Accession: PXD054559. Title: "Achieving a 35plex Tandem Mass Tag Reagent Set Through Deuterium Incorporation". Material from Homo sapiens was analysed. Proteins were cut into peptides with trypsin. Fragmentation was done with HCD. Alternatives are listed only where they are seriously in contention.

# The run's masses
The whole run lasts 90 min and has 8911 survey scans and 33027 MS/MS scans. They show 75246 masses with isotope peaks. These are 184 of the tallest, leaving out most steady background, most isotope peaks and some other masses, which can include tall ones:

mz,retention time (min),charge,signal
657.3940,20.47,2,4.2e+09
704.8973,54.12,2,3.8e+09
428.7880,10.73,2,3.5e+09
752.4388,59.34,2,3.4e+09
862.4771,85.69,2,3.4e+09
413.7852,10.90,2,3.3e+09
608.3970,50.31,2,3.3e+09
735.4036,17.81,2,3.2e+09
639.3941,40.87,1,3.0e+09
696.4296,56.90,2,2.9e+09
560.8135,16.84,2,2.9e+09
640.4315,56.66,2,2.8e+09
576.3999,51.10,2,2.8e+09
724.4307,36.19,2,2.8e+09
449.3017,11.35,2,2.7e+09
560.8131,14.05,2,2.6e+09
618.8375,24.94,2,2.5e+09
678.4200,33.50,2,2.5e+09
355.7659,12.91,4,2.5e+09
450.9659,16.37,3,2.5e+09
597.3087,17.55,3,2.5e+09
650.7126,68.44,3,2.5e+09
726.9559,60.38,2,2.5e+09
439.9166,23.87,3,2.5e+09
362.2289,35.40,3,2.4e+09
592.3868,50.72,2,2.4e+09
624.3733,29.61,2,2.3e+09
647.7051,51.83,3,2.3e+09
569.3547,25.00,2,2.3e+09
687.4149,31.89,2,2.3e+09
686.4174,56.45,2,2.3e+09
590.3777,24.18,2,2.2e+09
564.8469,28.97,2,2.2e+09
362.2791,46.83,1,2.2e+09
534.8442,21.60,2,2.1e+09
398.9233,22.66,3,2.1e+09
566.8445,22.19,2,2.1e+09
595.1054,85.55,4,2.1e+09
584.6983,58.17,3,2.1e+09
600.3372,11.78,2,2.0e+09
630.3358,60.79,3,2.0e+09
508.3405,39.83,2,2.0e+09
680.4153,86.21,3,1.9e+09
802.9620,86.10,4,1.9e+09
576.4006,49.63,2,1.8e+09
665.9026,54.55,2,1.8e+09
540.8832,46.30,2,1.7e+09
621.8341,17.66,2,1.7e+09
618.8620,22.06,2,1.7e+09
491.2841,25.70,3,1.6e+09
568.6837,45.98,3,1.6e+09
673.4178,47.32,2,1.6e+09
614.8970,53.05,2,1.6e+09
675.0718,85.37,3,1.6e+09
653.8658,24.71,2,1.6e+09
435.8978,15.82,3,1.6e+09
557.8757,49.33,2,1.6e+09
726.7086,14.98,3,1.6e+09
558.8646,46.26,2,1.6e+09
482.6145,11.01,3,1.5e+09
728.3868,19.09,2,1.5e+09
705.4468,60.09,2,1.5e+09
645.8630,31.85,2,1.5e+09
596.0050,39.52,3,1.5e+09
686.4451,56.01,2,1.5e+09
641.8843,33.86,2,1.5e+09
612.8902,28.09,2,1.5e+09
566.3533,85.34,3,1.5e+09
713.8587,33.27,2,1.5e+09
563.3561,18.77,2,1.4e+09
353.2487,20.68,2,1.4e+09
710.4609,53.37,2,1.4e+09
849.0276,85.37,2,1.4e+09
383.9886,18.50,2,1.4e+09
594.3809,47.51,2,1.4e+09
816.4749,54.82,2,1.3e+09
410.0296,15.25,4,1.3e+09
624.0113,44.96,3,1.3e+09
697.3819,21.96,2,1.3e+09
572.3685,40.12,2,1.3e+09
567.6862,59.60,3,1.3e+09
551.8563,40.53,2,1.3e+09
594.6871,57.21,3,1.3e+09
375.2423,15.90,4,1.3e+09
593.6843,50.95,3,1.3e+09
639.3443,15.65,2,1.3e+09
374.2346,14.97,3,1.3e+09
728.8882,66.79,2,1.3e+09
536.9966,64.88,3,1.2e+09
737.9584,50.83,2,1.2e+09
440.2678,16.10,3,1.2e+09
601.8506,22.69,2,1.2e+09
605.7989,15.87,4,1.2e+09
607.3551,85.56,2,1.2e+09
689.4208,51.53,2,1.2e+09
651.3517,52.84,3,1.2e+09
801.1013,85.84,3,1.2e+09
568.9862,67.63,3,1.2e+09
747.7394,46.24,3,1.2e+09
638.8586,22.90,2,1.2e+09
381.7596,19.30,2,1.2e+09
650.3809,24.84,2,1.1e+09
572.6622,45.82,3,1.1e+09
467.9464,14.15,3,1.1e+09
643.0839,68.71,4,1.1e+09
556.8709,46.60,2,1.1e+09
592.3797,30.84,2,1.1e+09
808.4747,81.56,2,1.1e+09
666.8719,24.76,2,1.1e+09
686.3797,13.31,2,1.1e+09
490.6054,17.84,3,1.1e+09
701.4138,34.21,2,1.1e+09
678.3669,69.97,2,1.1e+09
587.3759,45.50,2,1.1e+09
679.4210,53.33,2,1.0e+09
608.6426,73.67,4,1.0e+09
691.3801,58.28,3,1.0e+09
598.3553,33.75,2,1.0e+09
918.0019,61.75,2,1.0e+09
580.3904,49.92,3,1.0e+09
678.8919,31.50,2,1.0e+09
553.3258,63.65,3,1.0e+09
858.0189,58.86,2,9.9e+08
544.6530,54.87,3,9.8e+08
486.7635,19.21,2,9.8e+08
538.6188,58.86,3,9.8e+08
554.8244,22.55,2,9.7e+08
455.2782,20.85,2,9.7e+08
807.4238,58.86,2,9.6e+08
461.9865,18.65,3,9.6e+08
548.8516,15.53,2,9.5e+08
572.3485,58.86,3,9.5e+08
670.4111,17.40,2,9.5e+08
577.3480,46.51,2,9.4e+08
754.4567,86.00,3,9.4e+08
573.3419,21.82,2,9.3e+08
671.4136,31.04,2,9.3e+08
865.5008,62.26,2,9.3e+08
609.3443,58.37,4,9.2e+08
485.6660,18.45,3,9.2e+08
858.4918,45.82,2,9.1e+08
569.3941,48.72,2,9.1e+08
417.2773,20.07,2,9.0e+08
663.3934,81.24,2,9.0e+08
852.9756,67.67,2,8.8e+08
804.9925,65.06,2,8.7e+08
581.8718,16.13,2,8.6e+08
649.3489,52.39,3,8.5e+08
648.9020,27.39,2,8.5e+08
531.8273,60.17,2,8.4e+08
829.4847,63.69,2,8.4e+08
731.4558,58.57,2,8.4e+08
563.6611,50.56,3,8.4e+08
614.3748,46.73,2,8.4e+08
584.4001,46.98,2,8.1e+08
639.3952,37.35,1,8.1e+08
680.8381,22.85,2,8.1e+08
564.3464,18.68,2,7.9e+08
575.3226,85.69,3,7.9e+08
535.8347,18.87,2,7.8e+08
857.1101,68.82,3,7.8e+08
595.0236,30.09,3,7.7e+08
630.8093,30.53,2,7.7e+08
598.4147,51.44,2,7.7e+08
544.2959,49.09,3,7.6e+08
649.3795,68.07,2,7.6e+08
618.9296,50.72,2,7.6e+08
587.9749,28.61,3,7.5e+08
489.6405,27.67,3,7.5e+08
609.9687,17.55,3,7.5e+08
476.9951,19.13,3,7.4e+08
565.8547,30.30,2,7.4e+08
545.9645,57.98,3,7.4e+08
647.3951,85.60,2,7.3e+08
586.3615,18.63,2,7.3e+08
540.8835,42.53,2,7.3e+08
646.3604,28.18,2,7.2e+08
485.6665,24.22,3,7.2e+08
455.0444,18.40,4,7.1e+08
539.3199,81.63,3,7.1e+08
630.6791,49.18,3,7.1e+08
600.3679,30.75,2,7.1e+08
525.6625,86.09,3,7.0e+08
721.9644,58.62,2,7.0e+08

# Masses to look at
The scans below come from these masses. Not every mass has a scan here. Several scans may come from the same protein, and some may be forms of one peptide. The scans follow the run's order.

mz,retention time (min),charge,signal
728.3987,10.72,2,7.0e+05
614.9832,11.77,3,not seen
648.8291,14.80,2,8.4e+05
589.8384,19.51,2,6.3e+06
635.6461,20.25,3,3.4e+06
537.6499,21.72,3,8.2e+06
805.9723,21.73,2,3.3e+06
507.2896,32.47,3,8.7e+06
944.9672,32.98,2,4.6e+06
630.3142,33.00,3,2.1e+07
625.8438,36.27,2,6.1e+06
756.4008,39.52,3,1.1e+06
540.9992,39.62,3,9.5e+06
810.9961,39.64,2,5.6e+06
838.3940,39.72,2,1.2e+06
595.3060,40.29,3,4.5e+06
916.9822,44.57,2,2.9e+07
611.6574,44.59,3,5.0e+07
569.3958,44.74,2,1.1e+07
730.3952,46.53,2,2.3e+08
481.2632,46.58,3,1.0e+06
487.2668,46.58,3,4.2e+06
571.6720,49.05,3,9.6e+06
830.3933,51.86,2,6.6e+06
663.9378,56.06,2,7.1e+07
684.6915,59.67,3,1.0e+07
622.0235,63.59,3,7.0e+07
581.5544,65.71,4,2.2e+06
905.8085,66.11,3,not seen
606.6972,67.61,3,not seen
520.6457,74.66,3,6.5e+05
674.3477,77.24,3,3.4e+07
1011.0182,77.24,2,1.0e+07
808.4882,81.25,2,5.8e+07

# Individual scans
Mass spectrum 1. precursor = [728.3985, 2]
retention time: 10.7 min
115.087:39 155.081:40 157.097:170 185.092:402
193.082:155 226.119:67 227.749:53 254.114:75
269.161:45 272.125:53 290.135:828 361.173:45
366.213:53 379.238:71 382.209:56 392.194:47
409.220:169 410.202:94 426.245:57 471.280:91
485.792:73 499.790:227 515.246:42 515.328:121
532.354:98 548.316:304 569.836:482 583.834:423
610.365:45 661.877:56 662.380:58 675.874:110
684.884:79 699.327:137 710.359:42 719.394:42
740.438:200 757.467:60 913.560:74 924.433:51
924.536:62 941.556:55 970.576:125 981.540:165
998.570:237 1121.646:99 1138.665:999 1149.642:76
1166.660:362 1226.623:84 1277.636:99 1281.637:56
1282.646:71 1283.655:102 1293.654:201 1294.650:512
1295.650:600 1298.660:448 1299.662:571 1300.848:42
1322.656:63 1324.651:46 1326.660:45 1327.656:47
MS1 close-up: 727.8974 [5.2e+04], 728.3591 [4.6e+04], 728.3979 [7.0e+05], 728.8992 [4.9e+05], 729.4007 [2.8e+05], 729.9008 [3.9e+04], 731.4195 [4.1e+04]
Best match: [TMTpro]-ARPQPSGPAPSS (very high)
From: Non-structural maintenance of chromosomes element 3 homolog (NSMCE3, Q96MG7)
Fragment matches:
  193.08 y2+
  226.12 int GPA
  272.13 y3-H2O+
  290.14 y3+
  361.17 y4+
  410.20 int PQPS
  471.28 b6++
  499.79 b7++
  515.25 y6+
  515.33 b2-NH3+
  532.35 b2+
  548.32 b8++
  583.83 b9++
  675.87 b11++
  699.33 y8+
  719.39 p-H2O++
  740.44 b4-NH3+
  757.47 b4+
  913.56 a6+
  924.43 y10+
  941.56 b6+
  970.58 a7+
  981.54 b7-NH3+
  998.57 b7+
  1138.67 a9+
  1149.64 b9-NH3+
  1166.66 b9+

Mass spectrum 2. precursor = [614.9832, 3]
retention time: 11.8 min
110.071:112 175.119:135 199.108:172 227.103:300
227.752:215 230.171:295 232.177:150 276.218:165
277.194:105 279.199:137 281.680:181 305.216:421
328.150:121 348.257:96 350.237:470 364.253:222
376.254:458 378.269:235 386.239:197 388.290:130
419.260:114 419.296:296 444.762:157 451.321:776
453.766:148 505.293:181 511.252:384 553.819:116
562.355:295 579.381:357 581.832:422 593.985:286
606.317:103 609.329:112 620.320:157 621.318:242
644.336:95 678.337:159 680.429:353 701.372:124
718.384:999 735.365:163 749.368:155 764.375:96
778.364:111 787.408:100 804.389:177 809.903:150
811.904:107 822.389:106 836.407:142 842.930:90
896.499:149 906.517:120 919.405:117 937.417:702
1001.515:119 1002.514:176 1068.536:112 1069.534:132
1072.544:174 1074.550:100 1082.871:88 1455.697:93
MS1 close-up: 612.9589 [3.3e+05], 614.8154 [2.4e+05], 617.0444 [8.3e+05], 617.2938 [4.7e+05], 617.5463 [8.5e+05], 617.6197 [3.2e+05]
Best match: [TMTpro]-NSDGGSDPETQK[TMTpro] (very high)
From: WW domain-binding protein 4 (WBP4, O75554)
Fragment matches:
  281.68 y2-NH3++
  305.22 tag ion
  328.15 int PET
  419.26 b1+
  444.76 y5-H2O++
  451.32 y1+
  453.77 y5++
  562.36 y2-NH3+
  579.38 y2+
  621.32 b3+
  678.34 b4+
  680.43 y3+
  735.37 b5+
  804.39 b6-H2O+
  822.39 b6+
  906.52 y5+
  919.41 b7-H2O+
  937.42 b7+

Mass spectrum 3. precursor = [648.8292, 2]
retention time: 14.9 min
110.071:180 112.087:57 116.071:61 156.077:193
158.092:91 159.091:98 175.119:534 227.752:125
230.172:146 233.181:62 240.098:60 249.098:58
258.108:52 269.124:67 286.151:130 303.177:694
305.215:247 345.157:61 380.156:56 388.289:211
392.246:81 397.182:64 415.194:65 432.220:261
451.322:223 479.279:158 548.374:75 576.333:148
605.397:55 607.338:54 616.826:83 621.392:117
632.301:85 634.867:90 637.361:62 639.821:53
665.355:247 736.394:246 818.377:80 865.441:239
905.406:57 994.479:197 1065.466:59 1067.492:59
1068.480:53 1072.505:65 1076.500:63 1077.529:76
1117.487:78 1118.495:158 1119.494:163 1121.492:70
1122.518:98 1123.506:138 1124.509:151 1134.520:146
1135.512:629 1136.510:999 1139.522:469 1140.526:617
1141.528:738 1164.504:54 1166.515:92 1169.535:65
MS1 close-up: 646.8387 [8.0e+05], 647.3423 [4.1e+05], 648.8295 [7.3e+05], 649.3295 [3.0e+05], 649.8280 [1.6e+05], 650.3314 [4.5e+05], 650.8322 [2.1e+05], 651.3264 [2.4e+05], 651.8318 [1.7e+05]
Best match: [TMTpro]-SSWAEEQR (very high)
From: Golgi-specific brefeldin A-resistance guanine nucleotide exchange factor 1 (GBF1, Q92538)
Fragment matches:
  112.09 imm R-NH3
  158.09 y1-NH3+
  159.09 imm W
  175.12 y1+
  286.15 y2-NH3+
  303.18 y2+
  305.22 tag ion
  345.16 int SWA
  392.25 b1+
  415.19 y3-NH3+
  432.22 y3+
  479.28 b2+
  632.30 y5+
  637.36 a3+
  639.82 p-H2O++
  665.36 b3+
  736.39 b4+
  818.38 y6+
  865.44 b5+
  905.41 y7+
  994.48 b6+

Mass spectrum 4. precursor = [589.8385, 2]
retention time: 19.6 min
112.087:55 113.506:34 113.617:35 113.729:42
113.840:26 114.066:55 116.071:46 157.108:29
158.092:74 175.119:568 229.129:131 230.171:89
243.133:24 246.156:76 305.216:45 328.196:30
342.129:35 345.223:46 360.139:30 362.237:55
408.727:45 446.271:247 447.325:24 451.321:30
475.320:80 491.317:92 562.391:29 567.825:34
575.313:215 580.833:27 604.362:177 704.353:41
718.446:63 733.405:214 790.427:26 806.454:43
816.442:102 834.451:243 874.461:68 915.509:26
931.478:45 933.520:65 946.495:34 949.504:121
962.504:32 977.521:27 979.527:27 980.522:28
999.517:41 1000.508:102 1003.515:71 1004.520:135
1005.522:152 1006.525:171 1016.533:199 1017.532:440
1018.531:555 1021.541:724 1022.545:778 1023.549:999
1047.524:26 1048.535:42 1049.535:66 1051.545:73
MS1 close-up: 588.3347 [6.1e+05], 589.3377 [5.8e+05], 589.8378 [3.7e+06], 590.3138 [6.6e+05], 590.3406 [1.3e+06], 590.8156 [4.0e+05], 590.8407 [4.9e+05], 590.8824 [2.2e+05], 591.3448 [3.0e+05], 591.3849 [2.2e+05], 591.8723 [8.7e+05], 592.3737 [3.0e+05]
Best match: [TMTpro]-GLEETVAR (very high)
From: Kinesin heavy chain isoform 5A (KIF5A, Q12840)
Fragment matches:
  112.09 imm R-NH3
  157.11 y1-H2O+
  158.09 y1-NH3+
  175.12 y1+
  229.13 y2-NH3+
  246.16 y2+
  305.22 tag ion
  328.20 y3-NH3+
  342.13 int EET-H2O
  345.22 y3+
  360.14 int EET
  362.24 b1+
  446.27 y4+
  447.33 a2+
  475.32 b2+
  575.31 y5+
  580.83 p-H2O++
  604.36 b3+
  704.35 y6+
  733.41 b4+
  806.45 a5+
  816.44 b5-H2O+
  834.45 b5+
  915.51 b6-H2O+
  933.52 b6+

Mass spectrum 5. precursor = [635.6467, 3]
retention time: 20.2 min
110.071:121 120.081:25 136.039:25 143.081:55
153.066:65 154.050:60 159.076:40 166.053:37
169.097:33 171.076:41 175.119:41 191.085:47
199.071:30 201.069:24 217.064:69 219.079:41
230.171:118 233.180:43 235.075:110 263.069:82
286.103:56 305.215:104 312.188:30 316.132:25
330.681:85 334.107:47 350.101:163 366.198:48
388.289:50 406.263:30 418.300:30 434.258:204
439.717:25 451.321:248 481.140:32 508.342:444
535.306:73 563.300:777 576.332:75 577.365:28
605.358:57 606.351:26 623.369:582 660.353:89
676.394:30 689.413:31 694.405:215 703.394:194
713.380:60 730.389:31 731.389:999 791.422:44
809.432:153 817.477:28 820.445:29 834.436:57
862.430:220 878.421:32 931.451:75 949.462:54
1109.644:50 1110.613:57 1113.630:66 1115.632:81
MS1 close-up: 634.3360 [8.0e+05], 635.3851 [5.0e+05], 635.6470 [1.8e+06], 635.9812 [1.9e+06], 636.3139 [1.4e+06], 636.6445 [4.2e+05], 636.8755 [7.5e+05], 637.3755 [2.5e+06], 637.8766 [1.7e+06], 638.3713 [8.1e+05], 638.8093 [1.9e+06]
Best match: [TMTpro]-EEPAMSM[Oxidation]DAN[Deamidated]GK[TMTpro] (very high)
From: Coatomer subunit beta' (COPB2, P35606)
Fragment matches:
  169.10 int PA
  191.09 int MS-CO
  201.07 int MS-H2O
  217.06 int SM[Oxidation]-H2O
  219.08 int MS
  235.08 int SM[Oxidation]
  263.07 int M[Oxidation]D
  305.22 tag ion
  312.19 y3++
  334.11 int M[Oxidation]DA
  350.10 int SM[Oxidation]D
  406.26 a1+
  434.26 b1+
  451.32 y1+
  481.14 int MSM[Oxidation]D
  508.34 y2+
  535.31 a2+
  563.30 b2+
  605.36 y3-H2O+
  623.37 y3+
  660.35 b3+
  676.39 y4-H2O+
  694.41 y4+
  703.39 a4+
  713.38 b4-H2O+
  731.39 b4+
  791.42 y5-H2O+
  809.43 y5+
  834.44 a5+
  862.43 b5+
  931.45 b6-H2O+
  949.46 b6+

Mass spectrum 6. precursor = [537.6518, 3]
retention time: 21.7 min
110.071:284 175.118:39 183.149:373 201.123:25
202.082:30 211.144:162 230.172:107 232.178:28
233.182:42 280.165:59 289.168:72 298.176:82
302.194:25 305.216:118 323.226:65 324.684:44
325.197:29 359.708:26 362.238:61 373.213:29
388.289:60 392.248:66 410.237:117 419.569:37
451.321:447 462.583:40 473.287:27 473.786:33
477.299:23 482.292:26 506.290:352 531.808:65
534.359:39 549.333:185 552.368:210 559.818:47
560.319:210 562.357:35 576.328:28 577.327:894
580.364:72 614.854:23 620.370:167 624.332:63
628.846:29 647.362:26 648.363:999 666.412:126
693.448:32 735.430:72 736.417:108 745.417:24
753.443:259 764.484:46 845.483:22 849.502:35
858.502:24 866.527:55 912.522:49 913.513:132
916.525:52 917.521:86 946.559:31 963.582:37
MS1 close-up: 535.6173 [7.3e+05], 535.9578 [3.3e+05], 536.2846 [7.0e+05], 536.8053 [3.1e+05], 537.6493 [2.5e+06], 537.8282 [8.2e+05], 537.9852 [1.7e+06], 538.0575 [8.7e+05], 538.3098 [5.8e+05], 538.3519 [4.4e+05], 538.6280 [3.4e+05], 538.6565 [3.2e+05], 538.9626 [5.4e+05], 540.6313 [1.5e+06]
Best match: [TMTpro]-SNAAPLSNTK[TMTpro] (very high)
From: PHD finger protein 3 (PHF3, Q92576)
Fragment matches:
  183.15 int PL-CO
  201.12 int LS
  202.08 int SN
  211.14 int PL
  280.17 int PLS-H2O
  298.18 int PLS
  305.22 tag ion
  325.20 y3-NH3++
  392.25 b1+
  451.32 y1+
  473.29 y6-H2O++
  482.29 y6++
  506.29 b2+
  534.36 y2-H2O+
  549.33 a3+
  552.37 y2+
  577.33 b3+
  620.37 a4+
  648.36 b4+
  666.41 y3+
  735.43 y4-H2O+
  736.42 y4-NH3+
  745.42 b5+
  753.44 y4+
  849.50 y5-NH3+
  858.50 b6+
  866.53 y5+
  946.56 y6-NH3+
  963.58 y6+

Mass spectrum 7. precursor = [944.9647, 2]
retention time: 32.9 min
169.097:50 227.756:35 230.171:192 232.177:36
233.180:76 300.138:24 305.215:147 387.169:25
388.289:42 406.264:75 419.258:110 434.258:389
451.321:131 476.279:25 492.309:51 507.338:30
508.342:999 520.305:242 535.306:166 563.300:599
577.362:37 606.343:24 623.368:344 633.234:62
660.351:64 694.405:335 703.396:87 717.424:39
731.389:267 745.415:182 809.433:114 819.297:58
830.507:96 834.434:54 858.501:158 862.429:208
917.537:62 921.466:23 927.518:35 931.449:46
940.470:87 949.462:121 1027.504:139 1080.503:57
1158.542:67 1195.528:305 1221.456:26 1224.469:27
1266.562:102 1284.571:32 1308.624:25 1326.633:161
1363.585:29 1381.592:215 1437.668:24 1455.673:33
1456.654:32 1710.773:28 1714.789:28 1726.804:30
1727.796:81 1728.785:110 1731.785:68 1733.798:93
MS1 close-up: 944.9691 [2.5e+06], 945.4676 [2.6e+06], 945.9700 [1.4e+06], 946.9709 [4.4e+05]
Relative to scan 5, the neutral mass is about 16.00 Da lighter. Shared peaks include that scan's b4+, b5+, b6+, y1+, y2+, y3+, y4+ and y5+.
Best match: [TMTpro]-EEPAMSMDAN[Deamidated]GK[TMTpro] (very high)
From: Coatomer subunit beta' (COPB2, P35606)
Fragment matches:
  169.10 int PA
  300.14 int PAM
  305.22 tag ion
  387.17 int PAMS
  406.26 a1+
  434.26 b1+
  451.32 y1+
  508.34 y2+
  535.31 a2+
  563.30 b2+
  606.34 y3-NH3+
  623.37 y3+
  633.23 int PAMSMD
  660.35 b3+
  694.41 y4+
  703.40 a4+
  731.39 b4+
  809.43 y5+
  834.43 a5+
  862.43 b5+
  921.47 a6+
  931.45 b6-H2O+
  940.47 y6+
  949.46 b6+
  1027.50 y7+
  1080.50 b7+
  1158.54 y8+
  1195.53 b8+
  1266.56 b9+
  1308.62 y10-H2O+
  1326.63 y10+
  1363.59 b10-H2O+
  1381.59 b10+
  1437.67 y11-H2O+
  1455.67 y11+

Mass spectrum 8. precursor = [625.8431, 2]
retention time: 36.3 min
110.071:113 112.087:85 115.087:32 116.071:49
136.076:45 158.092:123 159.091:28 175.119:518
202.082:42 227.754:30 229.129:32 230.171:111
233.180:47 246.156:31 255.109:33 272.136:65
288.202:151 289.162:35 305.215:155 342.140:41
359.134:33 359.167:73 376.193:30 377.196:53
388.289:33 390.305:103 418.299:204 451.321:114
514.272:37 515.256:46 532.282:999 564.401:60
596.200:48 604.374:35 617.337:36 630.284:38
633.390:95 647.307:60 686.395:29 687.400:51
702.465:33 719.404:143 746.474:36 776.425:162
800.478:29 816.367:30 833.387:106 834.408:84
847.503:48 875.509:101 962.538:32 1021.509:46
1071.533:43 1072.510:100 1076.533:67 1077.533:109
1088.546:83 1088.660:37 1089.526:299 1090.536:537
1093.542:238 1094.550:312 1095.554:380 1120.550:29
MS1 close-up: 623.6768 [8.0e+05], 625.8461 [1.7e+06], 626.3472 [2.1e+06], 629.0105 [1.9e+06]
Best match: [TMTpro]-LWDGVSNR (very high)
From: Cleavage stimulation factor subunit 1 (CSTF1, Q05048)
Fragment matches:
  112.09 imm R-NH3
  158.09 y1-NH3+
  159.09 imm W
  175.12 y1+
  202.08 int SN
  229.13 y4-H2O++
  272.14 y2-NH3+
  289.16 y2+
  305.22 tag ion
  359.13 int WDG
  359.17 y3-NH3+
  376.19 y3+
  390.31 a1+
  418.30 b1+
  514.27 y5-H2O+
  515.26 y5-NH3+
  532.28 y5+
  604.37 b2+
  617.34 p-NH3++
  630.28 y6-NH3+
  647.31 y6+
  719.40 b3+
  776.43 b4+
  816.37 y7-NH3+
  833.39 y7+
  962.54 b6+

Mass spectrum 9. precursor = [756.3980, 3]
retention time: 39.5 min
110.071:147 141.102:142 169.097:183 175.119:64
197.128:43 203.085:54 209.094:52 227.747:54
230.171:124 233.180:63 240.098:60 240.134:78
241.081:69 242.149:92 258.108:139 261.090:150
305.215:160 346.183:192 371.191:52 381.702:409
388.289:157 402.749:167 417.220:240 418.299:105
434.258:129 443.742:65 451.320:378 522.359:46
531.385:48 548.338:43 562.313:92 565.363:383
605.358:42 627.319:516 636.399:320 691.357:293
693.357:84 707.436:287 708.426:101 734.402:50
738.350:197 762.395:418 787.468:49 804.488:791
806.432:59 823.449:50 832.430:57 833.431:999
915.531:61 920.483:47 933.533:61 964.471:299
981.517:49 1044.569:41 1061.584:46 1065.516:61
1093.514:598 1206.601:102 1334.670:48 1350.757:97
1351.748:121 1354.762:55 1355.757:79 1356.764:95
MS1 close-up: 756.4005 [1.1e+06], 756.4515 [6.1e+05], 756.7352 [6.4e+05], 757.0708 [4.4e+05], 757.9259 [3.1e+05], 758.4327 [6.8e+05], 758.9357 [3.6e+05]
Best match: [TMTpro]-EQEAAMEIQEPAANK[TMTpro] (very high)
From: PHD finger protein 3 (PHF3, Q92576)
Fragment matches:
  141.10 int PA-CO
  169.10 int PA
  203.09 int AM
  240.10 int QE-H2O
  240.13 int PAA
  242.15 int IQ
  258.11 int QE
  261.09 int ME
  305.22 tag ion
  371.19 int EIQ
  402.75 y5++
  434.26 b1+
  451.32 y1+
  548.34 y2-NH3+
  562.31 b2+
  565.36 y2+
  636.40 y3+
  691.36 b3+
  707.44 y4+
  734.40 a4+
  762.40 b4+
  787.47 y5-NH3+
  804.49 y5+
  833.43 b5+
  933.53 y6+
  964.47 b6+
  1044.57 y7-NH3+
  1061.58 y7+
  1065.52 a7+
  1093.51 b7+
  1206.60 b8+

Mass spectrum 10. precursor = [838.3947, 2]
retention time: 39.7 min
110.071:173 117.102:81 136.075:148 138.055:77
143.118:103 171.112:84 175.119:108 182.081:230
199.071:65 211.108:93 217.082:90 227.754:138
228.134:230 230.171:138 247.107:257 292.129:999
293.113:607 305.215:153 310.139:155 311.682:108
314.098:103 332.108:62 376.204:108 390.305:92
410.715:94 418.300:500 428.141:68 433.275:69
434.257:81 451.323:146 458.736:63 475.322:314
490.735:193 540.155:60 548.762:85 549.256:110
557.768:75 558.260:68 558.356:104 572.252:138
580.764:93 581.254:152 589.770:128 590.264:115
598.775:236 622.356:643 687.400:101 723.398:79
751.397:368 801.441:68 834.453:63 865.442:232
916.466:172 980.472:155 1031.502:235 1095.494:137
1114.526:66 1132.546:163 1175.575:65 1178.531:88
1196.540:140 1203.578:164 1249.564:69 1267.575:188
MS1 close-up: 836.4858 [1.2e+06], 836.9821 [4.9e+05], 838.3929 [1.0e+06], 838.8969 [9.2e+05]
Best match: [TMTpro]-LGM[Oxidation]ENDDTAVQY (very high)
From: Cleavage stimulation factor subunit 1 (CSTF1, Q05048)
Fragment matches:
  136.08 imm Y
  182.08 y1+
  292.13 y2-H2O+
  293.11 y2-NH3+
  305.22 tag ion
  310.14 y2+
  314.10 int DDT-H2O
  332.11 int DDT
  390.31 a1+
  418.30 b1+
  475.32 b2+
  558.36 b3-CH4SO+
  622.36 b3+
  687.40 b4-CH4SO+
  751.40 b4+
  801.44 b5-CH4SO+
  865.44 b5+
  916.47 b6-CH4SO+
  980.47 b6+
  1031.50 b7-CH4SO+
  1095.49 b7+
  1132.55 b8-CH4SO+
  1178.53 b8-H2O+
  1196.54 b8+
  1203.58 b9-CH4SO+
  1249.56 b9-H2O+
  1267.58 b9+

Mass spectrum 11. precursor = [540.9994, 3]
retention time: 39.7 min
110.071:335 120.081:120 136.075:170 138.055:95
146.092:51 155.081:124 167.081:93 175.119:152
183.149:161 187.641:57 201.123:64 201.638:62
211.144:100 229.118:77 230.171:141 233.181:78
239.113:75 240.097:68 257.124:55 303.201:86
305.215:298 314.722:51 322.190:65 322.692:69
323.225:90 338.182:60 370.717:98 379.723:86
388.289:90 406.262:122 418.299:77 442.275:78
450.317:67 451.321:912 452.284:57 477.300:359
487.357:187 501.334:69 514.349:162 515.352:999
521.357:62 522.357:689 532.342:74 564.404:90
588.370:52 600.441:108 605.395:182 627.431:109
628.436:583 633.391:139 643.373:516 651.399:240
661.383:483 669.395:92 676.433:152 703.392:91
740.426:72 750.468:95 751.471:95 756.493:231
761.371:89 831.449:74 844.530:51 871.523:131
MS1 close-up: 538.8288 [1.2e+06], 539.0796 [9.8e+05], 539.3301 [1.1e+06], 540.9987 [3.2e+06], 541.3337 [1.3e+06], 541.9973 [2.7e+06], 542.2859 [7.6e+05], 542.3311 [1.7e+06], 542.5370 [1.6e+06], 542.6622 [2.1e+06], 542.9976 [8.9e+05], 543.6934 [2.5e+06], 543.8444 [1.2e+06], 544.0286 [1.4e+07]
Best match: [TMTpro]-TAPSPLVEAK[TMTpro] (very high)
From: DENN domain-containing protein 1A (DENND1A, Q8TEH3)
Fragment matches:
  305.22 tag ion
  406.26 b1+
  451.32 y1+
  477.30 b2+
  522.36 y2+
  633.39 y3-H2O+
  643.37 b4-H2O+
  651.40 y3+
  661.38 b4+
  740.43 b5-H2O+
  750.47 y4+
  871.52 b6+

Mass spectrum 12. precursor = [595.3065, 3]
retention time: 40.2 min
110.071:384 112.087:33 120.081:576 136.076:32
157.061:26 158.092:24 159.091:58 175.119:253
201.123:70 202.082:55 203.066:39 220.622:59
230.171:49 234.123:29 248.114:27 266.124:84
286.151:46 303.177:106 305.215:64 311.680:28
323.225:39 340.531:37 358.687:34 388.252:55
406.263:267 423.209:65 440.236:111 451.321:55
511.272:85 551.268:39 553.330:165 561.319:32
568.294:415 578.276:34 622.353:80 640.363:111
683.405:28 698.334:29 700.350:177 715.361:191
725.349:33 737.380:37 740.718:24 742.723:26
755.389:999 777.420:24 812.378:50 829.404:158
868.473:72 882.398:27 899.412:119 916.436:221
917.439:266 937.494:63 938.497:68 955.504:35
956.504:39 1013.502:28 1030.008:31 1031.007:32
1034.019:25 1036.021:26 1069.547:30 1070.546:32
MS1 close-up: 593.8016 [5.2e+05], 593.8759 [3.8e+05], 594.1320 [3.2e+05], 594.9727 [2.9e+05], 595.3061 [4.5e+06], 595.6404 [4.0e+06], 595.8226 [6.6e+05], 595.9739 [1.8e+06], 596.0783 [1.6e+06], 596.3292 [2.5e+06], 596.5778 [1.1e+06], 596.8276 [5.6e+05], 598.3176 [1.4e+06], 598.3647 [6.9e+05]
Best match: [TMTpro]-TFSDISNFGAHQR (very high)
From: Zinc finger protein 691 (ZNF691, Q5VV52)
Fragment matches:
  110.07 imm H
  112.09 imm R-NH3
  120.08 imm F
  158.09 y1-NH3+
  175.12 y1+
  201.12 int IS
  202.08 int SN
  203.07 int SD
  220.62 y3++
  266.12 int HQ
  286.15 y2-NH3+
  303.18 y2+
  305.22 tag ion
  406.26 b1+
  423.21 y3-NH3+
  440.24 y3+
  511.27 y4+
  551.27 y5-NH3+
  553.33 b2+
  568.29 y5+
  622.35 b3-H2O+
  640.36 b3+
  698.33 y6-NH3+
  715.36 y6+
  737.38 b4-H2O+
  755.39 b4+
  812.38 y7-NH3+
  829.40 y7+
  868.47 b5+
  899.41 y8-NH3+
  916.44 y8+
  937.49 b6-H2O+
  938.50 b6-H2O+ isotope
  955.50 b6+
  956.50 b6+ isotope
  1069.55 b7+
  1070.55 b7+ isotope

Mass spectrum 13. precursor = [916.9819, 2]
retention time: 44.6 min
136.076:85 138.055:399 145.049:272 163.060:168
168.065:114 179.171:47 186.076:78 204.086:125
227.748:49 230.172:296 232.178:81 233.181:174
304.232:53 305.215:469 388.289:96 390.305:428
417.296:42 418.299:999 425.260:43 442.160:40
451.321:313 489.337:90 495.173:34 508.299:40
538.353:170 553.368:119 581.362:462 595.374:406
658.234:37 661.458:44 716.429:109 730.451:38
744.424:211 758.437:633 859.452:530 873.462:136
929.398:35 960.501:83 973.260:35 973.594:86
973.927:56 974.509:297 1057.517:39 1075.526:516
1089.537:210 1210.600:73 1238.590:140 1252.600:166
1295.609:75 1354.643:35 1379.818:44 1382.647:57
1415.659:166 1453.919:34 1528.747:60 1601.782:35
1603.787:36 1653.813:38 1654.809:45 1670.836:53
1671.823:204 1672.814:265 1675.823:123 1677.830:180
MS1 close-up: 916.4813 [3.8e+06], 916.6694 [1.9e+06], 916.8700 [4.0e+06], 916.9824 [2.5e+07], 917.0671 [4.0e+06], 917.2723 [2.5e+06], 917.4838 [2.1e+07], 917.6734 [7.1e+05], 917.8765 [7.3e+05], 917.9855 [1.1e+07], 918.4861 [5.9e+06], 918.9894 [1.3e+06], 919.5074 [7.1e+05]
Best match: [TMTpro]-LYYDTDYGSK[TMTpro] (very high)
From: Something about silencing protein 10 (UTP3, Q9NQZ2)
Fragment matches:
  136.08 imm Y
  305.22 tag ion
  390.31 a1+
  418.30 b1+
  442.16 int YYD
  451.32 y1+
  495.17 int YDTD
  538.35 y2+
  553.37 a2+
  581.36 b2+
  595.37 y3+
  716.43 a3+
  744.42 b3+
  758.44 y4+
  859.45 b4+
  873.46 y5+
  960.50 b5+
  974.51 y6+
  1057.52 b6-H2O+
  1075.53 b6+
  1089.54 y7+
  1210.60 a7+
  1238.59 b7+
  1252.60 y8+
  1295.61 b8+
  1354.64 a9+
  1382.65 b9+
  1415.66 y9+

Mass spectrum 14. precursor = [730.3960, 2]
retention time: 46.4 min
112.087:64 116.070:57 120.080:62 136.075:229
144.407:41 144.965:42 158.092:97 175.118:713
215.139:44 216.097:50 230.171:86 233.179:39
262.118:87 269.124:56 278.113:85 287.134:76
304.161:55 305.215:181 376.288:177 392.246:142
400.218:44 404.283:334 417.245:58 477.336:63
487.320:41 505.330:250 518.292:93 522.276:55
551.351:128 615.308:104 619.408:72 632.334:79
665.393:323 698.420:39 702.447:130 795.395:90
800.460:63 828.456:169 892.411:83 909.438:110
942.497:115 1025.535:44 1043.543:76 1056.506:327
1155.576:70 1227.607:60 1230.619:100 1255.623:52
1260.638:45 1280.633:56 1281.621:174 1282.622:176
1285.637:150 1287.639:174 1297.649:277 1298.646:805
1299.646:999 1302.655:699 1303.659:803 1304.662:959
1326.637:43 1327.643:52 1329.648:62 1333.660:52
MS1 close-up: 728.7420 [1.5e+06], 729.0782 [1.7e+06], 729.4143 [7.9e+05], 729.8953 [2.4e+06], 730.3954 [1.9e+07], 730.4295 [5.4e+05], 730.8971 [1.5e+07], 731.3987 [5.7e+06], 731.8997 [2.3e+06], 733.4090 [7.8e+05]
Best match: [TMTpro]-VFNYNTLER (very high)
From: Coatomer subunit beta' (COPB2, P35606)
Fragment matches:
  112.09 imm R-NH3
  120.08 imm F
  136.08 imm Y
  158.09 y1-NH3+
  175.12 y1+
  287.13 y2-NH3+
  304.16 y2+
  305.22 tag ion
  376.29 a1+
  400.22 y3-NH3+
  404.28 b1+
  417.25 y3+
  518.29 y4+
  551.35 b2+
  615.31 y5-NH3+
  632.33 y5+
  665.39 b3+
  795.40 y6+
  800.46 a4+
  828.46 b4+
  892.41 y7-NH3+
  909.44 y7+
  942.50 b5+
  1025.54 b6-H2O+
  1043.54 b6+
  1056.51 y8+

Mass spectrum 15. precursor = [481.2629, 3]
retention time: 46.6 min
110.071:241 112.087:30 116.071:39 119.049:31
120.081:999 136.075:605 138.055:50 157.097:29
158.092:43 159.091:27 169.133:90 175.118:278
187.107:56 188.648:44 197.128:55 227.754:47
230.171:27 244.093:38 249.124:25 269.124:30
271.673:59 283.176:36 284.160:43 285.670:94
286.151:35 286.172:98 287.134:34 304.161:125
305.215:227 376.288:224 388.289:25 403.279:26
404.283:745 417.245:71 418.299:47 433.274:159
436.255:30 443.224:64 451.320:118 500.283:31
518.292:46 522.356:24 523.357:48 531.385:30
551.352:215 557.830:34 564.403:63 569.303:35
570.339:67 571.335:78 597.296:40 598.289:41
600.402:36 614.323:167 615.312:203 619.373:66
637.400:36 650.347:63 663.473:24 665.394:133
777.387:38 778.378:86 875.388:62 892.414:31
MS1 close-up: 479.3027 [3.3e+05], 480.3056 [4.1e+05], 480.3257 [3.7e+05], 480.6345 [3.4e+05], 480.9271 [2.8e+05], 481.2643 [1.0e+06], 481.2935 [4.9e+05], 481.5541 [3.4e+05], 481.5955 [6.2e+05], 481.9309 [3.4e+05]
Against scan 14, the neutral mass is about 18.01 Da lighter. Shared peaks include scan 14's b1+, b2+, b3+, y1+, y2+ and y3+. Moved by the same mass: scan 14's y4+ to 500.28, y5+ to 614.32, y6+ to 777.39.
Best match: [TMTpro]-VFNYNT[Dehydrated]LER (moderate)
From: Coatomer subunit beta' (COPB2, P35606), if the peptide is right
Fragment matches:
  112.09 imm R-NH3
  120.08 imm F
  136.08 imm Y
  158.09 y1-NH3+
  169.13 int T[Dehydrated]L-CO
  175.12 y1+
  197.13 int T[Dehydrated]L
  286.15 y2-H2O+
  287.13 y2-NH3+
  304.16 y2+
  305.22 tag ion
  376.29 a1+
  404.28 b1+
  417.25 y3+
  500.28 y4+
  523.36 a2+
  551.35 b2+
  597.30 y5-NH3+
  614.32 y5+
  637.40 a3+
  665.39 b3+
  777.39 y6+

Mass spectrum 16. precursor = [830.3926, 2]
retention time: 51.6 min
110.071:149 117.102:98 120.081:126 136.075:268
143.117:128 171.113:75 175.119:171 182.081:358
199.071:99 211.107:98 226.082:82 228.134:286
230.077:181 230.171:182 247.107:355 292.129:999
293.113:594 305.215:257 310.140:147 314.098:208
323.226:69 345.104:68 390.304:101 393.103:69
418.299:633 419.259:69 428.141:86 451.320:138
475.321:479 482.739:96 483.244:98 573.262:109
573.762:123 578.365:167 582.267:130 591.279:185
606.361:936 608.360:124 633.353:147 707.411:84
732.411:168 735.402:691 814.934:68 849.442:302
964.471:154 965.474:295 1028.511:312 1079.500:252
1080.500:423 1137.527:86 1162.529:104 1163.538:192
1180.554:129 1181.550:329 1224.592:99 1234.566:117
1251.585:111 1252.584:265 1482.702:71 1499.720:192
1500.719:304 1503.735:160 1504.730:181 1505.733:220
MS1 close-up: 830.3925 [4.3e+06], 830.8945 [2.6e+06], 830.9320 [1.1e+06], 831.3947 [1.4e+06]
Compared with scan 10, the neutral mass is about 16.00 Da lighter. Shared peaks include scan 10's b1+, b2+, y1+ and y2+. Shifted by that mass: scan 10's b3+ to 606.36, b4+ to 735.40, b5+ to 849.44, b6+ to 964.47, b7+ to 1079.50.
Best match: [TMTpro]-LGMENDDTAVQY (very high)
From: Cleavage stimulation factor subunit 1 (CSTF1, Q05048)
Fragment matches:
  136.08 imm Y
  143.12 int AV-CO
  171.11 int AV
  182.08 y1+
  228.13 int VQ
  230.08 int ND
  292.13 y2-H2O+
  293.11 y2-NH3+
  305.22 tag ion
  310.14 y2+
  345.10 int NDD
  390.30 a1+
  418.30 b1+
  475.32 b2+
  578.37 a3+
  606.36 b3+
  707.41 a4+
  735.40 b4+
  849.44 b5+
  964.47 b6+
  1079.50 b7+
  1162.53 b8-H2O+
  1180.55 b8+
  1234.57 b9-NH3+
  1251.59 b9+

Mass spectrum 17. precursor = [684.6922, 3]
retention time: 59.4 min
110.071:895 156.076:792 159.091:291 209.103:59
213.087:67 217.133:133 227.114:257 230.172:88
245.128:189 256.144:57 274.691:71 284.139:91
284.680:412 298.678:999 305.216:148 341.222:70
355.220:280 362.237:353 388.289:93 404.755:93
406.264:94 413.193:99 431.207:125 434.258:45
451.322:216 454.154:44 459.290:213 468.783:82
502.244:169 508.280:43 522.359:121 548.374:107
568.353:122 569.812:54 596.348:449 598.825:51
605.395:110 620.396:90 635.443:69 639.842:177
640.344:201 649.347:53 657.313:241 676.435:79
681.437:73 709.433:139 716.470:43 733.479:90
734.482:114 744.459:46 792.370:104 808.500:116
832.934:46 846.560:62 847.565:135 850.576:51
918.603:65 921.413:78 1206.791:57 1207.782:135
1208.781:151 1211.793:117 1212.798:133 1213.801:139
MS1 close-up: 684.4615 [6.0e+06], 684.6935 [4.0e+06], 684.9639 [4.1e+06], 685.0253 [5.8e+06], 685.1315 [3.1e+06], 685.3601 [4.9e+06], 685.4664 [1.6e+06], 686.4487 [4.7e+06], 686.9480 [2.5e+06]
Best match: [TMTpro]-GPHLVQSDGTVPFWAH (very high)
From: Protein ERGIC-53 (LMAN1, P49257)
Fragment matches:
  110.07 imm H
  156.08 y1+
  159.09 imm W
  209.10 y2-H2O+
  217.13 int PF-CO
  227.11 y2+
  245.13 int PF
  298.68 b3++
  305.22 tag ion
  355.22 b4++
  362.24 b1+
  404.76 b5++
  413.19 y3+
  431.21 int PFW
  459.29 b2+
  468.78 b6++
  502.24 int PFWA
  568.35 a3+
  569.81 b8++
  596.35 b3+
  639.84 b10-H2O++
  640.34 b10-H2O++ isotope
  657.31 y5+
  681.44 a4+
  709.43 b4+
  808.50 b5+

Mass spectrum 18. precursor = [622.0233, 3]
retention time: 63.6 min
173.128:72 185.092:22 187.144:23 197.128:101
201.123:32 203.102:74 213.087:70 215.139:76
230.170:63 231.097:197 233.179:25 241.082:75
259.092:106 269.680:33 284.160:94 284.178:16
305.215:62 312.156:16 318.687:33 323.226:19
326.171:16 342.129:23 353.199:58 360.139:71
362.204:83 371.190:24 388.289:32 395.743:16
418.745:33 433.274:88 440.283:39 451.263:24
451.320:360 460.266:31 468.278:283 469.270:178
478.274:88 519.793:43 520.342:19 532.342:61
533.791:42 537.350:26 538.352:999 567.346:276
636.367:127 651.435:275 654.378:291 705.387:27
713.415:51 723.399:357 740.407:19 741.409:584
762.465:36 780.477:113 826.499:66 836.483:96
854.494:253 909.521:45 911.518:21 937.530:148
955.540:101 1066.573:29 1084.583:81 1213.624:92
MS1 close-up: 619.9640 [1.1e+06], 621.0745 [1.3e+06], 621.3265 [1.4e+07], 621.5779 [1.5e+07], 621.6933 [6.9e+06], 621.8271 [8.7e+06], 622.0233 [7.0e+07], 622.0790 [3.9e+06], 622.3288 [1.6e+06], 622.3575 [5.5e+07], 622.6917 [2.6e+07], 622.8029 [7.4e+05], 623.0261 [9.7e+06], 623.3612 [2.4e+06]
Best match: [TMTpro]-YVSSLTEEISK[TMTpro] (very high)
From: Protein ERGIC-53 (LMAN1, P49257)
Fragment matches:
  173.13 int SL-CO
  187.14 int LT-CO
  197.13 int LT-H2O
  201.12 int SL
  203.10 int TE-CO
  213.09 int TE-H2O
  215.14 int LT
  231.10 int TE
  241.08 int EE-H2O
  259.09 int EE
  269.68 y2++
  305.22 tag ion
  342.13 int TEE-H2O
  360.14 int TEE
  440.28 a1+
  451.32 y1+
  468.28 b1+
  520.34 y2-H2O+
  538.35 y2+
  567.35 b2+
  636.37 b3-H2O+
  651.44 y3+
  654.38 b3+
  713.42 a4+
  723.40 b4-H2O+
  741.41 b4+
  762.47 y4-H2O+
  780.48 y4+
  826.50 a5+
  836.48 b5-H2O+
  854.49 b5+
  909.52 y5+
  937.53 b6-H2O+
  955.54 b6+
  1066.57 b7-H2O+
  1084.58 b7+
  1213.62 b8+

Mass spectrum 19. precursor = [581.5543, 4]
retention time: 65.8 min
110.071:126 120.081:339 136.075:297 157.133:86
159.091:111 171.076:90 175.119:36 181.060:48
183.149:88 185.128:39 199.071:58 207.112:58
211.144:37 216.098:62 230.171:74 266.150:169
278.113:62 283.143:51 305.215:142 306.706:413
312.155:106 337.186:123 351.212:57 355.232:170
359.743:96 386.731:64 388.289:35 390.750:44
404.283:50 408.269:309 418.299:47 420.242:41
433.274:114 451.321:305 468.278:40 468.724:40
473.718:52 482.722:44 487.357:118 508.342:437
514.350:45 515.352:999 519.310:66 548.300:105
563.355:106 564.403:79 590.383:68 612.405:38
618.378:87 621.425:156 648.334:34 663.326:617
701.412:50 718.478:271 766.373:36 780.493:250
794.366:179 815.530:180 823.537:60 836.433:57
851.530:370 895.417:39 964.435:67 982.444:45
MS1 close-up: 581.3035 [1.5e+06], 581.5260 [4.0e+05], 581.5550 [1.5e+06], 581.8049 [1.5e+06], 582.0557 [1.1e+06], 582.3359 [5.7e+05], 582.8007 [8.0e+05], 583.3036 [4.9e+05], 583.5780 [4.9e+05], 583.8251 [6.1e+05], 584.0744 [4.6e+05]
Best match: [TMTpro]-QDDMTSFYNTPPLGK[TMTpro] selected as M+1 (very high)
From: Phosphorylase b kinase regulatory subunit beta (PHKB, Q93100)
Fragment matches:
  120.08 imm F
  136.08 imm Y
  183.15 int PL-CO
  211.14 int PL
  216.10 int NT
  278.11 int YN
  305.22 tag ion
  359.74 y4++
  408.27 y5++
  433.27 b1+
  451.32 y1+
  508.34 y2+
  548.30 b2+
  621.43 y3+
  663.33 b3+
  718.48 y4+
  766.37 a4+
  794.37 b4+
  815.53 y5+
  895.42 b5+
  964.44 b6-H2O+
  982.44 b6+

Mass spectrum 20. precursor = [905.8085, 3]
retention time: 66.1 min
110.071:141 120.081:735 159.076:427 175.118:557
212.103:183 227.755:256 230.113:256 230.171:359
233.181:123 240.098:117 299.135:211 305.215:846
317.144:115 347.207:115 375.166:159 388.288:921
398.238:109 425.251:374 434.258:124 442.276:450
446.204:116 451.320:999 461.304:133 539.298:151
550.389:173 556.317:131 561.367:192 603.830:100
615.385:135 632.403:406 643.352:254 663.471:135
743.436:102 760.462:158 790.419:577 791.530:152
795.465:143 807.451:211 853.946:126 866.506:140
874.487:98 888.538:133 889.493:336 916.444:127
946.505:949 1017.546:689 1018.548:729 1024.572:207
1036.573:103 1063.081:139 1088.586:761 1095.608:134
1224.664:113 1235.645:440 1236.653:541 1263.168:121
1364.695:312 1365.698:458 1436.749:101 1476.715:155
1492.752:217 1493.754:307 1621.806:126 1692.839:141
Best match: TGASFQK[TMTpro]AQQEFAAGVFSNPAVR (very high)
From: Secretory carrier-associated membrane protein 3 (SCAMP3, O14828)
Fragment matches:
  120.08 imm F
  159.08 b2+
  175.12 y1+
  212.10 b3-H2O+
  230.11 b3+
  299.14 b4-H2O+
  305.22 tag ion
  317.14 b4+
  425.25 y4-NH3+
  442.28 y4+
  446.20 b5-H2O+
  539.30 y5-NH3+
  556.32 y5+
  561.37 int QK[TMTpro]
  603.83 b9-NH3++
  632.40 int QK[TMTpro]A
  643.35 y6+
  760.46 int QK[TMTpro]AQ
  790.42 y7+
  795.47 int SFQK[TMTpro]
  889.49 y8+
  946.51 y9+
  1017.55 y10+
  1018.55 y10+ isotope
  1024.57 b7+
  1088.59 y11+
  1095.61 b8+
  1235.65 y12+
  1236.65 y12+ isotope
  1364.70 y13+
  1365.70 y13+ isotope
  1492.75 y14+
  1493.75 y14+ isotope

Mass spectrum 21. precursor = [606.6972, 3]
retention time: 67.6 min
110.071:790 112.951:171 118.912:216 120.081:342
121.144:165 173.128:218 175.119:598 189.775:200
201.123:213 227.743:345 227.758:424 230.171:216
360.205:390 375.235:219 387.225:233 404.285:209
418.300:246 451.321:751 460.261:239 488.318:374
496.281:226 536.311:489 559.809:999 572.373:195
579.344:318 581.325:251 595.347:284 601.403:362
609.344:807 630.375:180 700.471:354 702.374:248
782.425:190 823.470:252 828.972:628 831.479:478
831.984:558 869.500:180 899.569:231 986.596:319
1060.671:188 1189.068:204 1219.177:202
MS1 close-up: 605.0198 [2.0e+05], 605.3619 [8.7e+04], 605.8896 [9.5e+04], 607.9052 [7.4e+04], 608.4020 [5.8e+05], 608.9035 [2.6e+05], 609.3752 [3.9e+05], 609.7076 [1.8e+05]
Best match: [TMTpro]-REEISAQVLLSLR (very high)
From: Golgi-specific brefeldin A-resistance guanine nucleotide exchange factor 1 (GBF1, Q92538)
Fragment matches:
  175.12 y1+
  360.21 b3++
  375.24 y3+
  460.26 b5++
  488.32 y4+
  559.81 b7++
  601.40 y5+
  609.34 b8++
  700.47 y6+
  702.37 b3-NH3+
  899.57 y8+
  986.60 y9+

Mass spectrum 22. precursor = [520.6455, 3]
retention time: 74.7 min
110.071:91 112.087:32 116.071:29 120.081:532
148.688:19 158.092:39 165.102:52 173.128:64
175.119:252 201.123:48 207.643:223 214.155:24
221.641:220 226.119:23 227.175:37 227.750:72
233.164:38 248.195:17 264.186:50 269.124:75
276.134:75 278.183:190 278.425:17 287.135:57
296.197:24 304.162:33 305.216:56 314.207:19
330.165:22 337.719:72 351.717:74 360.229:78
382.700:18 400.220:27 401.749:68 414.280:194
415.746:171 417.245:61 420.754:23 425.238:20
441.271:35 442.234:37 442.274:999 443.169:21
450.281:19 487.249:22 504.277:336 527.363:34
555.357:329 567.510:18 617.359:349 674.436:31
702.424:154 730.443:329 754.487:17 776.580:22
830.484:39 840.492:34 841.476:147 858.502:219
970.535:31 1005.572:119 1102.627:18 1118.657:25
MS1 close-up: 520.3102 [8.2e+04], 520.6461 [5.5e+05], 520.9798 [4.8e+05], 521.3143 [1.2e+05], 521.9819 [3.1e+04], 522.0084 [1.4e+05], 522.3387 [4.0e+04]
Best match: [TMTpro]-HLFQLLSIER (very high)
From: Golgi-specific brefeldin A-resistance guanine nucleotide exchange factor 1 (GBF1, Q92538)
Fragment matches:
  110.07 imm H
  112.09 imm R-NH3
  120.08 imm F
  158.09 y1-NH3+
  173.13 int LS-CO
  175.12 y1+
  201.12 int LS
  221.64 b1++
  227.18 int LL
  276.13 int FQ
  278.18 b2++
  287.14 y2-NH3+
  296.20 int LLS-H2O
  304.16 y2+
  305.22 tag ion
  314.21 int LLS
  330.17 int SIE
  351.72 b3++
  400.22 y3-NH3+
  414.28 a1+
  415.75 b4++
  417.25 y3+
  420.75 y7-H2O++
  442.27 b1+
  487.25 y4-NH3+
  504.28 y4+
  527.36 a2+
  555.36 b2+
  617.36 y5+
  674.44 a3+
  702.42 b3+
  730.44 y6+
  830.48 b4+
  840.49 y7-H2O+
  841.48 y7-NH3+
  858.50 y7+
  1005.57 y8+
  1118.66 y9+

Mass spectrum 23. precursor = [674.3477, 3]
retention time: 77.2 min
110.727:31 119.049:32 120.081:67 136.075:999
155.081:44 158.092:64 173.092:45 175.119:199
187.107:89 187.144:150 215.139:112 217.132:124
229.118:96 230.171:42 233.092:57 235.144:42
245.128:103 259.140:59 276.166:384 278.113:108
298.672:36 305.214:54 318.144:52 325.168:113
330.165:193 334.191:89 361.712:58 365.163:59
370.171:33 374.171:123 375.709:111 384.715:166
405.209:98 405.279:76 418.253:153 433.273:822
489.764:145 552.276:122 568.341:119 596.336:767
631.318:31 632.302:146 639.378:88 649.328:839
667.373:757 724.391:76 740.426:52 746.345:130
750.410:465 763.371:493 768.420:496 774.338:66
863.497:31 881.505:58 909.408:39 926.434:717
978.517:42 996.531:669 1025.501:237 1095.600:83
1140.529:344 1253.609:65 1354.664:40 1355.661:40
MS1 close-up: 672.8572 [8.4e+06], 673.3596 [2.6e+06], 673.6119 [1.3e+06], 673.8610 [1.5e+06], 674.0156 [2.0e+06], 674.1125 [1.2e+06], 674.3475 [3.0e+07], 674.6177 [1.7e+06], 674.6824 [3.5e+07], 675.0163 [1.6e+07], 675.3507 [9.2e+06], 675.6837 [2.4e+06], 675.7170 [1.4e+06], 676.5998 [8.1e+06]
Best match: [TMTpro]-QYATLDVYNPFETR (very high)
From: Secretory carrier-associated membrane protein 3 (SCAMP3, O14828)
Fragment matches:
  120.08 imm F
  136.08 imm Y
  155.08 int AT-H2O
  158.09 y1-NH3+
  173.09 int AT
  175.12 y1+
  187.14 int TL-CO
  215.14 int TL
  217.13 int PF-CO
  229.12 int LD
  245.13 int PF
  259.14 y2-NH3+
  276.17 y2+
  278.11 int YN
  305.21 tag ion
  325.17 y5++
  330.17 int TLD
  374.17 int PFE
  405.21 y3+
  405.28 a1+
  433.27 b1+
  552.28 y4+
  568.34 a2+
  596.34 b2+
  631.32 y5-H2O+
  632.30 y5-NH3+
  639.38 a3+
  649.33 y5+
  667.37 b3+
  740.43 a4+
  746.35 y6-NH3+
  750.41 b4-H2O+
  763.37 y6+
  768.42 b4+
  863.50 b5-H2O+
  881.51 b5+
  909.41 y7-NH3+
  926.43 y7+
  978.52 b6-H2O+
  996.53 b6+
  1025.50 y8+
  1095.60 b7+
  1140.53 y9+
  1253.61 y10+
  1354.66 y11+
  1355.66 y11+ isotope

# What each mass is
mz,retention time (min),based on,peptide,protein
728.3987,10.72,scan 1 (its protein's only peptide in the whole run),[TMTpro]-ARPQPSGPAPSS,NSMCE3 (rests on one peptide)
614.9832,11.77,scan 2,[TMTpro]-NSDGGSDPETQK[TMTpro],WBP4
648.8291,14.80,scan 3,[TMTpro]-SSWAEEQR,GBF1
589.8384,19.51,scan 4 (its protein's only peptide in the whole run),[TMTpro]-GLEETVAR,KIF5A (rests on one peptide)
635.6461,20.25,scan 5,[TMTpro]-EEPAMSM[Oxidation]DAN[Deamidated]GK[TMTpro],COPB2
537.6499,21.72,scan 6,[TMTpro]-SNAAPLSNTK[TMTpro],PHF3
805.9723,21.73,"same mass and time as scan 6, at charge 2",[TMTpro]-SNAAPLSNTK[TMTpro],PHF3
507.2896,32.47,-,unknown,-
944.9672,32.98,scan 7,[TMTpro]-EEPAMSMDAN[Deamidated]GK[TMTpro],COPB2
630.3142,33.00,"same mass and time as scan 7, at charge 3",[TMTpro]-EEPAMSMDAN[Deamidated]GK[TMTpro],COPB2
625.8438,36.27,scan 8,[TMTpro]-LWDGVSNR,CSTF1
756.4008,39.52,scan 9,[TMTpro]-EQEAAMEIQEPAANK[TMTpro],PHF3
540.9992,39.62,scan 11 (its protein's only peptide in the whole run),[TMTpro]-TAPSPLVEAK[TMTpro],DENND1A (rests on one peptide)
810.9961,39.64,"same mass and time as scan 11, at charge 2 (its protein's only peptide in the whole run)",[TMTpro]-TAPSPLVEAK[TMTpro],DENND1A (rests on one peptide)
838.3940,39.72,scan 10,[TMTpro]-LGM[Oxidation]ENDDTAVQY,CSTF1
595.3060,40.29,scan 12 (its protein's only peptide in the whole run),[TMTpro]-TFSDISNFGAHQR,ZNF691 (rests on one peptide)
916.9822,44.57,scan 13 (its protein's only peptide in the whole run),[TMTpro]-LYYDTDYGSK[TMTpro],UTP3 (rests on one peptide)
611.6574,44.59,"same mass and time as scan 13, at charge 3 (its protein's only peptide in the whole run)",[TMTpro]-LYYDTDYGSK[TMTpro],UTP3 (rests on one peptide)
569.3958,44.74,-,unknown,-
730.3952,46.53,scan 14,[TMTpro]-VFNYNTLER,COPB2
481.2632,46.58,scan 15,[TMTpro]-VFNYNT[Dehydrated]LER (uncertain),"COPB2, if the peptide is right"
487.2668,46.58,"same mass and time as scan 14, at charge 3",[TMTpro]-VFNYNTLER,COPB2
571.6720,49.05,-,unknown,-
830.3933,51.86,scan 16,[TMTpro]-LGMENDDTAVQY,CSTF1
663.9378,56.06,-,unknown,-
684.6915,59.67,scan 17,[TMTpro]-GPHLVQSDGTVPFWAH,LMAN1
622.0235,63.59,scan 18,[TMTpro]-YVSSLTEEISK[TMTpro],LMAN1
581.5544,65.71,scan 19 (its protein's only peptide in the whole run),[TMTpro]-QDDMTSFYNTPPLGK[TMTpro] selected as M+1,PHKB (rests on one peptide)
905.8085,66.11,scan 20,TGASFQK[TMTpro]AQQEFAAGVFSNPAVR,SCAMP3
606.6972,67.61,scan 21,[TMTpro]-REEISAQVLLSLR,GBF1
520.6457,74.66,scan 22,[TMTpro]-HLFQLLSIER,GBF1
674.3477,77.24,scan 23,[TMTpro]-QYATLDVYNPFETR,SCAMP3
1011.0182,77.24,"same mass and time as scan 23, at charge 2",[TMTpro]-QYATLDVYNPFETR,SCAMP3
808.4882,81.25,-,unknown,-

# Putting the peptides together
- Scans 3, 21 and 22: 3 peptides of Golgi-specific brefeldin A-resistance guanine nucleotide exchange factor 1 (GBF1, Q92538). These scans cover residues 461-470, 1214-1226 and 1515-1522 of its 1860 residues.
- Scans 5, 7 and 14: 2 peptides of Coatomer subunit beta' (COPB2, P35606). These scans cover residues 83-91 and 302-313 of its 906 residues. Scan 15 may belong here too.
- Scans 6 and 9: 2 peptides of PHD finger protein 3 (PHF3, Q92576). These scans cover residues 150-159 and 1069-1083 of its 2039 residues.
- Scans 8, 10 and 16: 2 peptides of Cleavage stimulation factor subunit 1 (CSTF1, Q05048). These scans cover residues 56-67 and 288-295 of its 431 residues.
- Scans 17 and 18: 2 peptides of Protein ERGIC-53 (LMAN1, P49257). These scans cover residues 54-69 and 362-372 of its 510 residues.
- Scans 20 and 23: 2 peptides of Secretory carrier-associated membrane protein 3 (SCAMP3, O14828). These scans cover residues 34-47 and 307-329 of its 347 residues.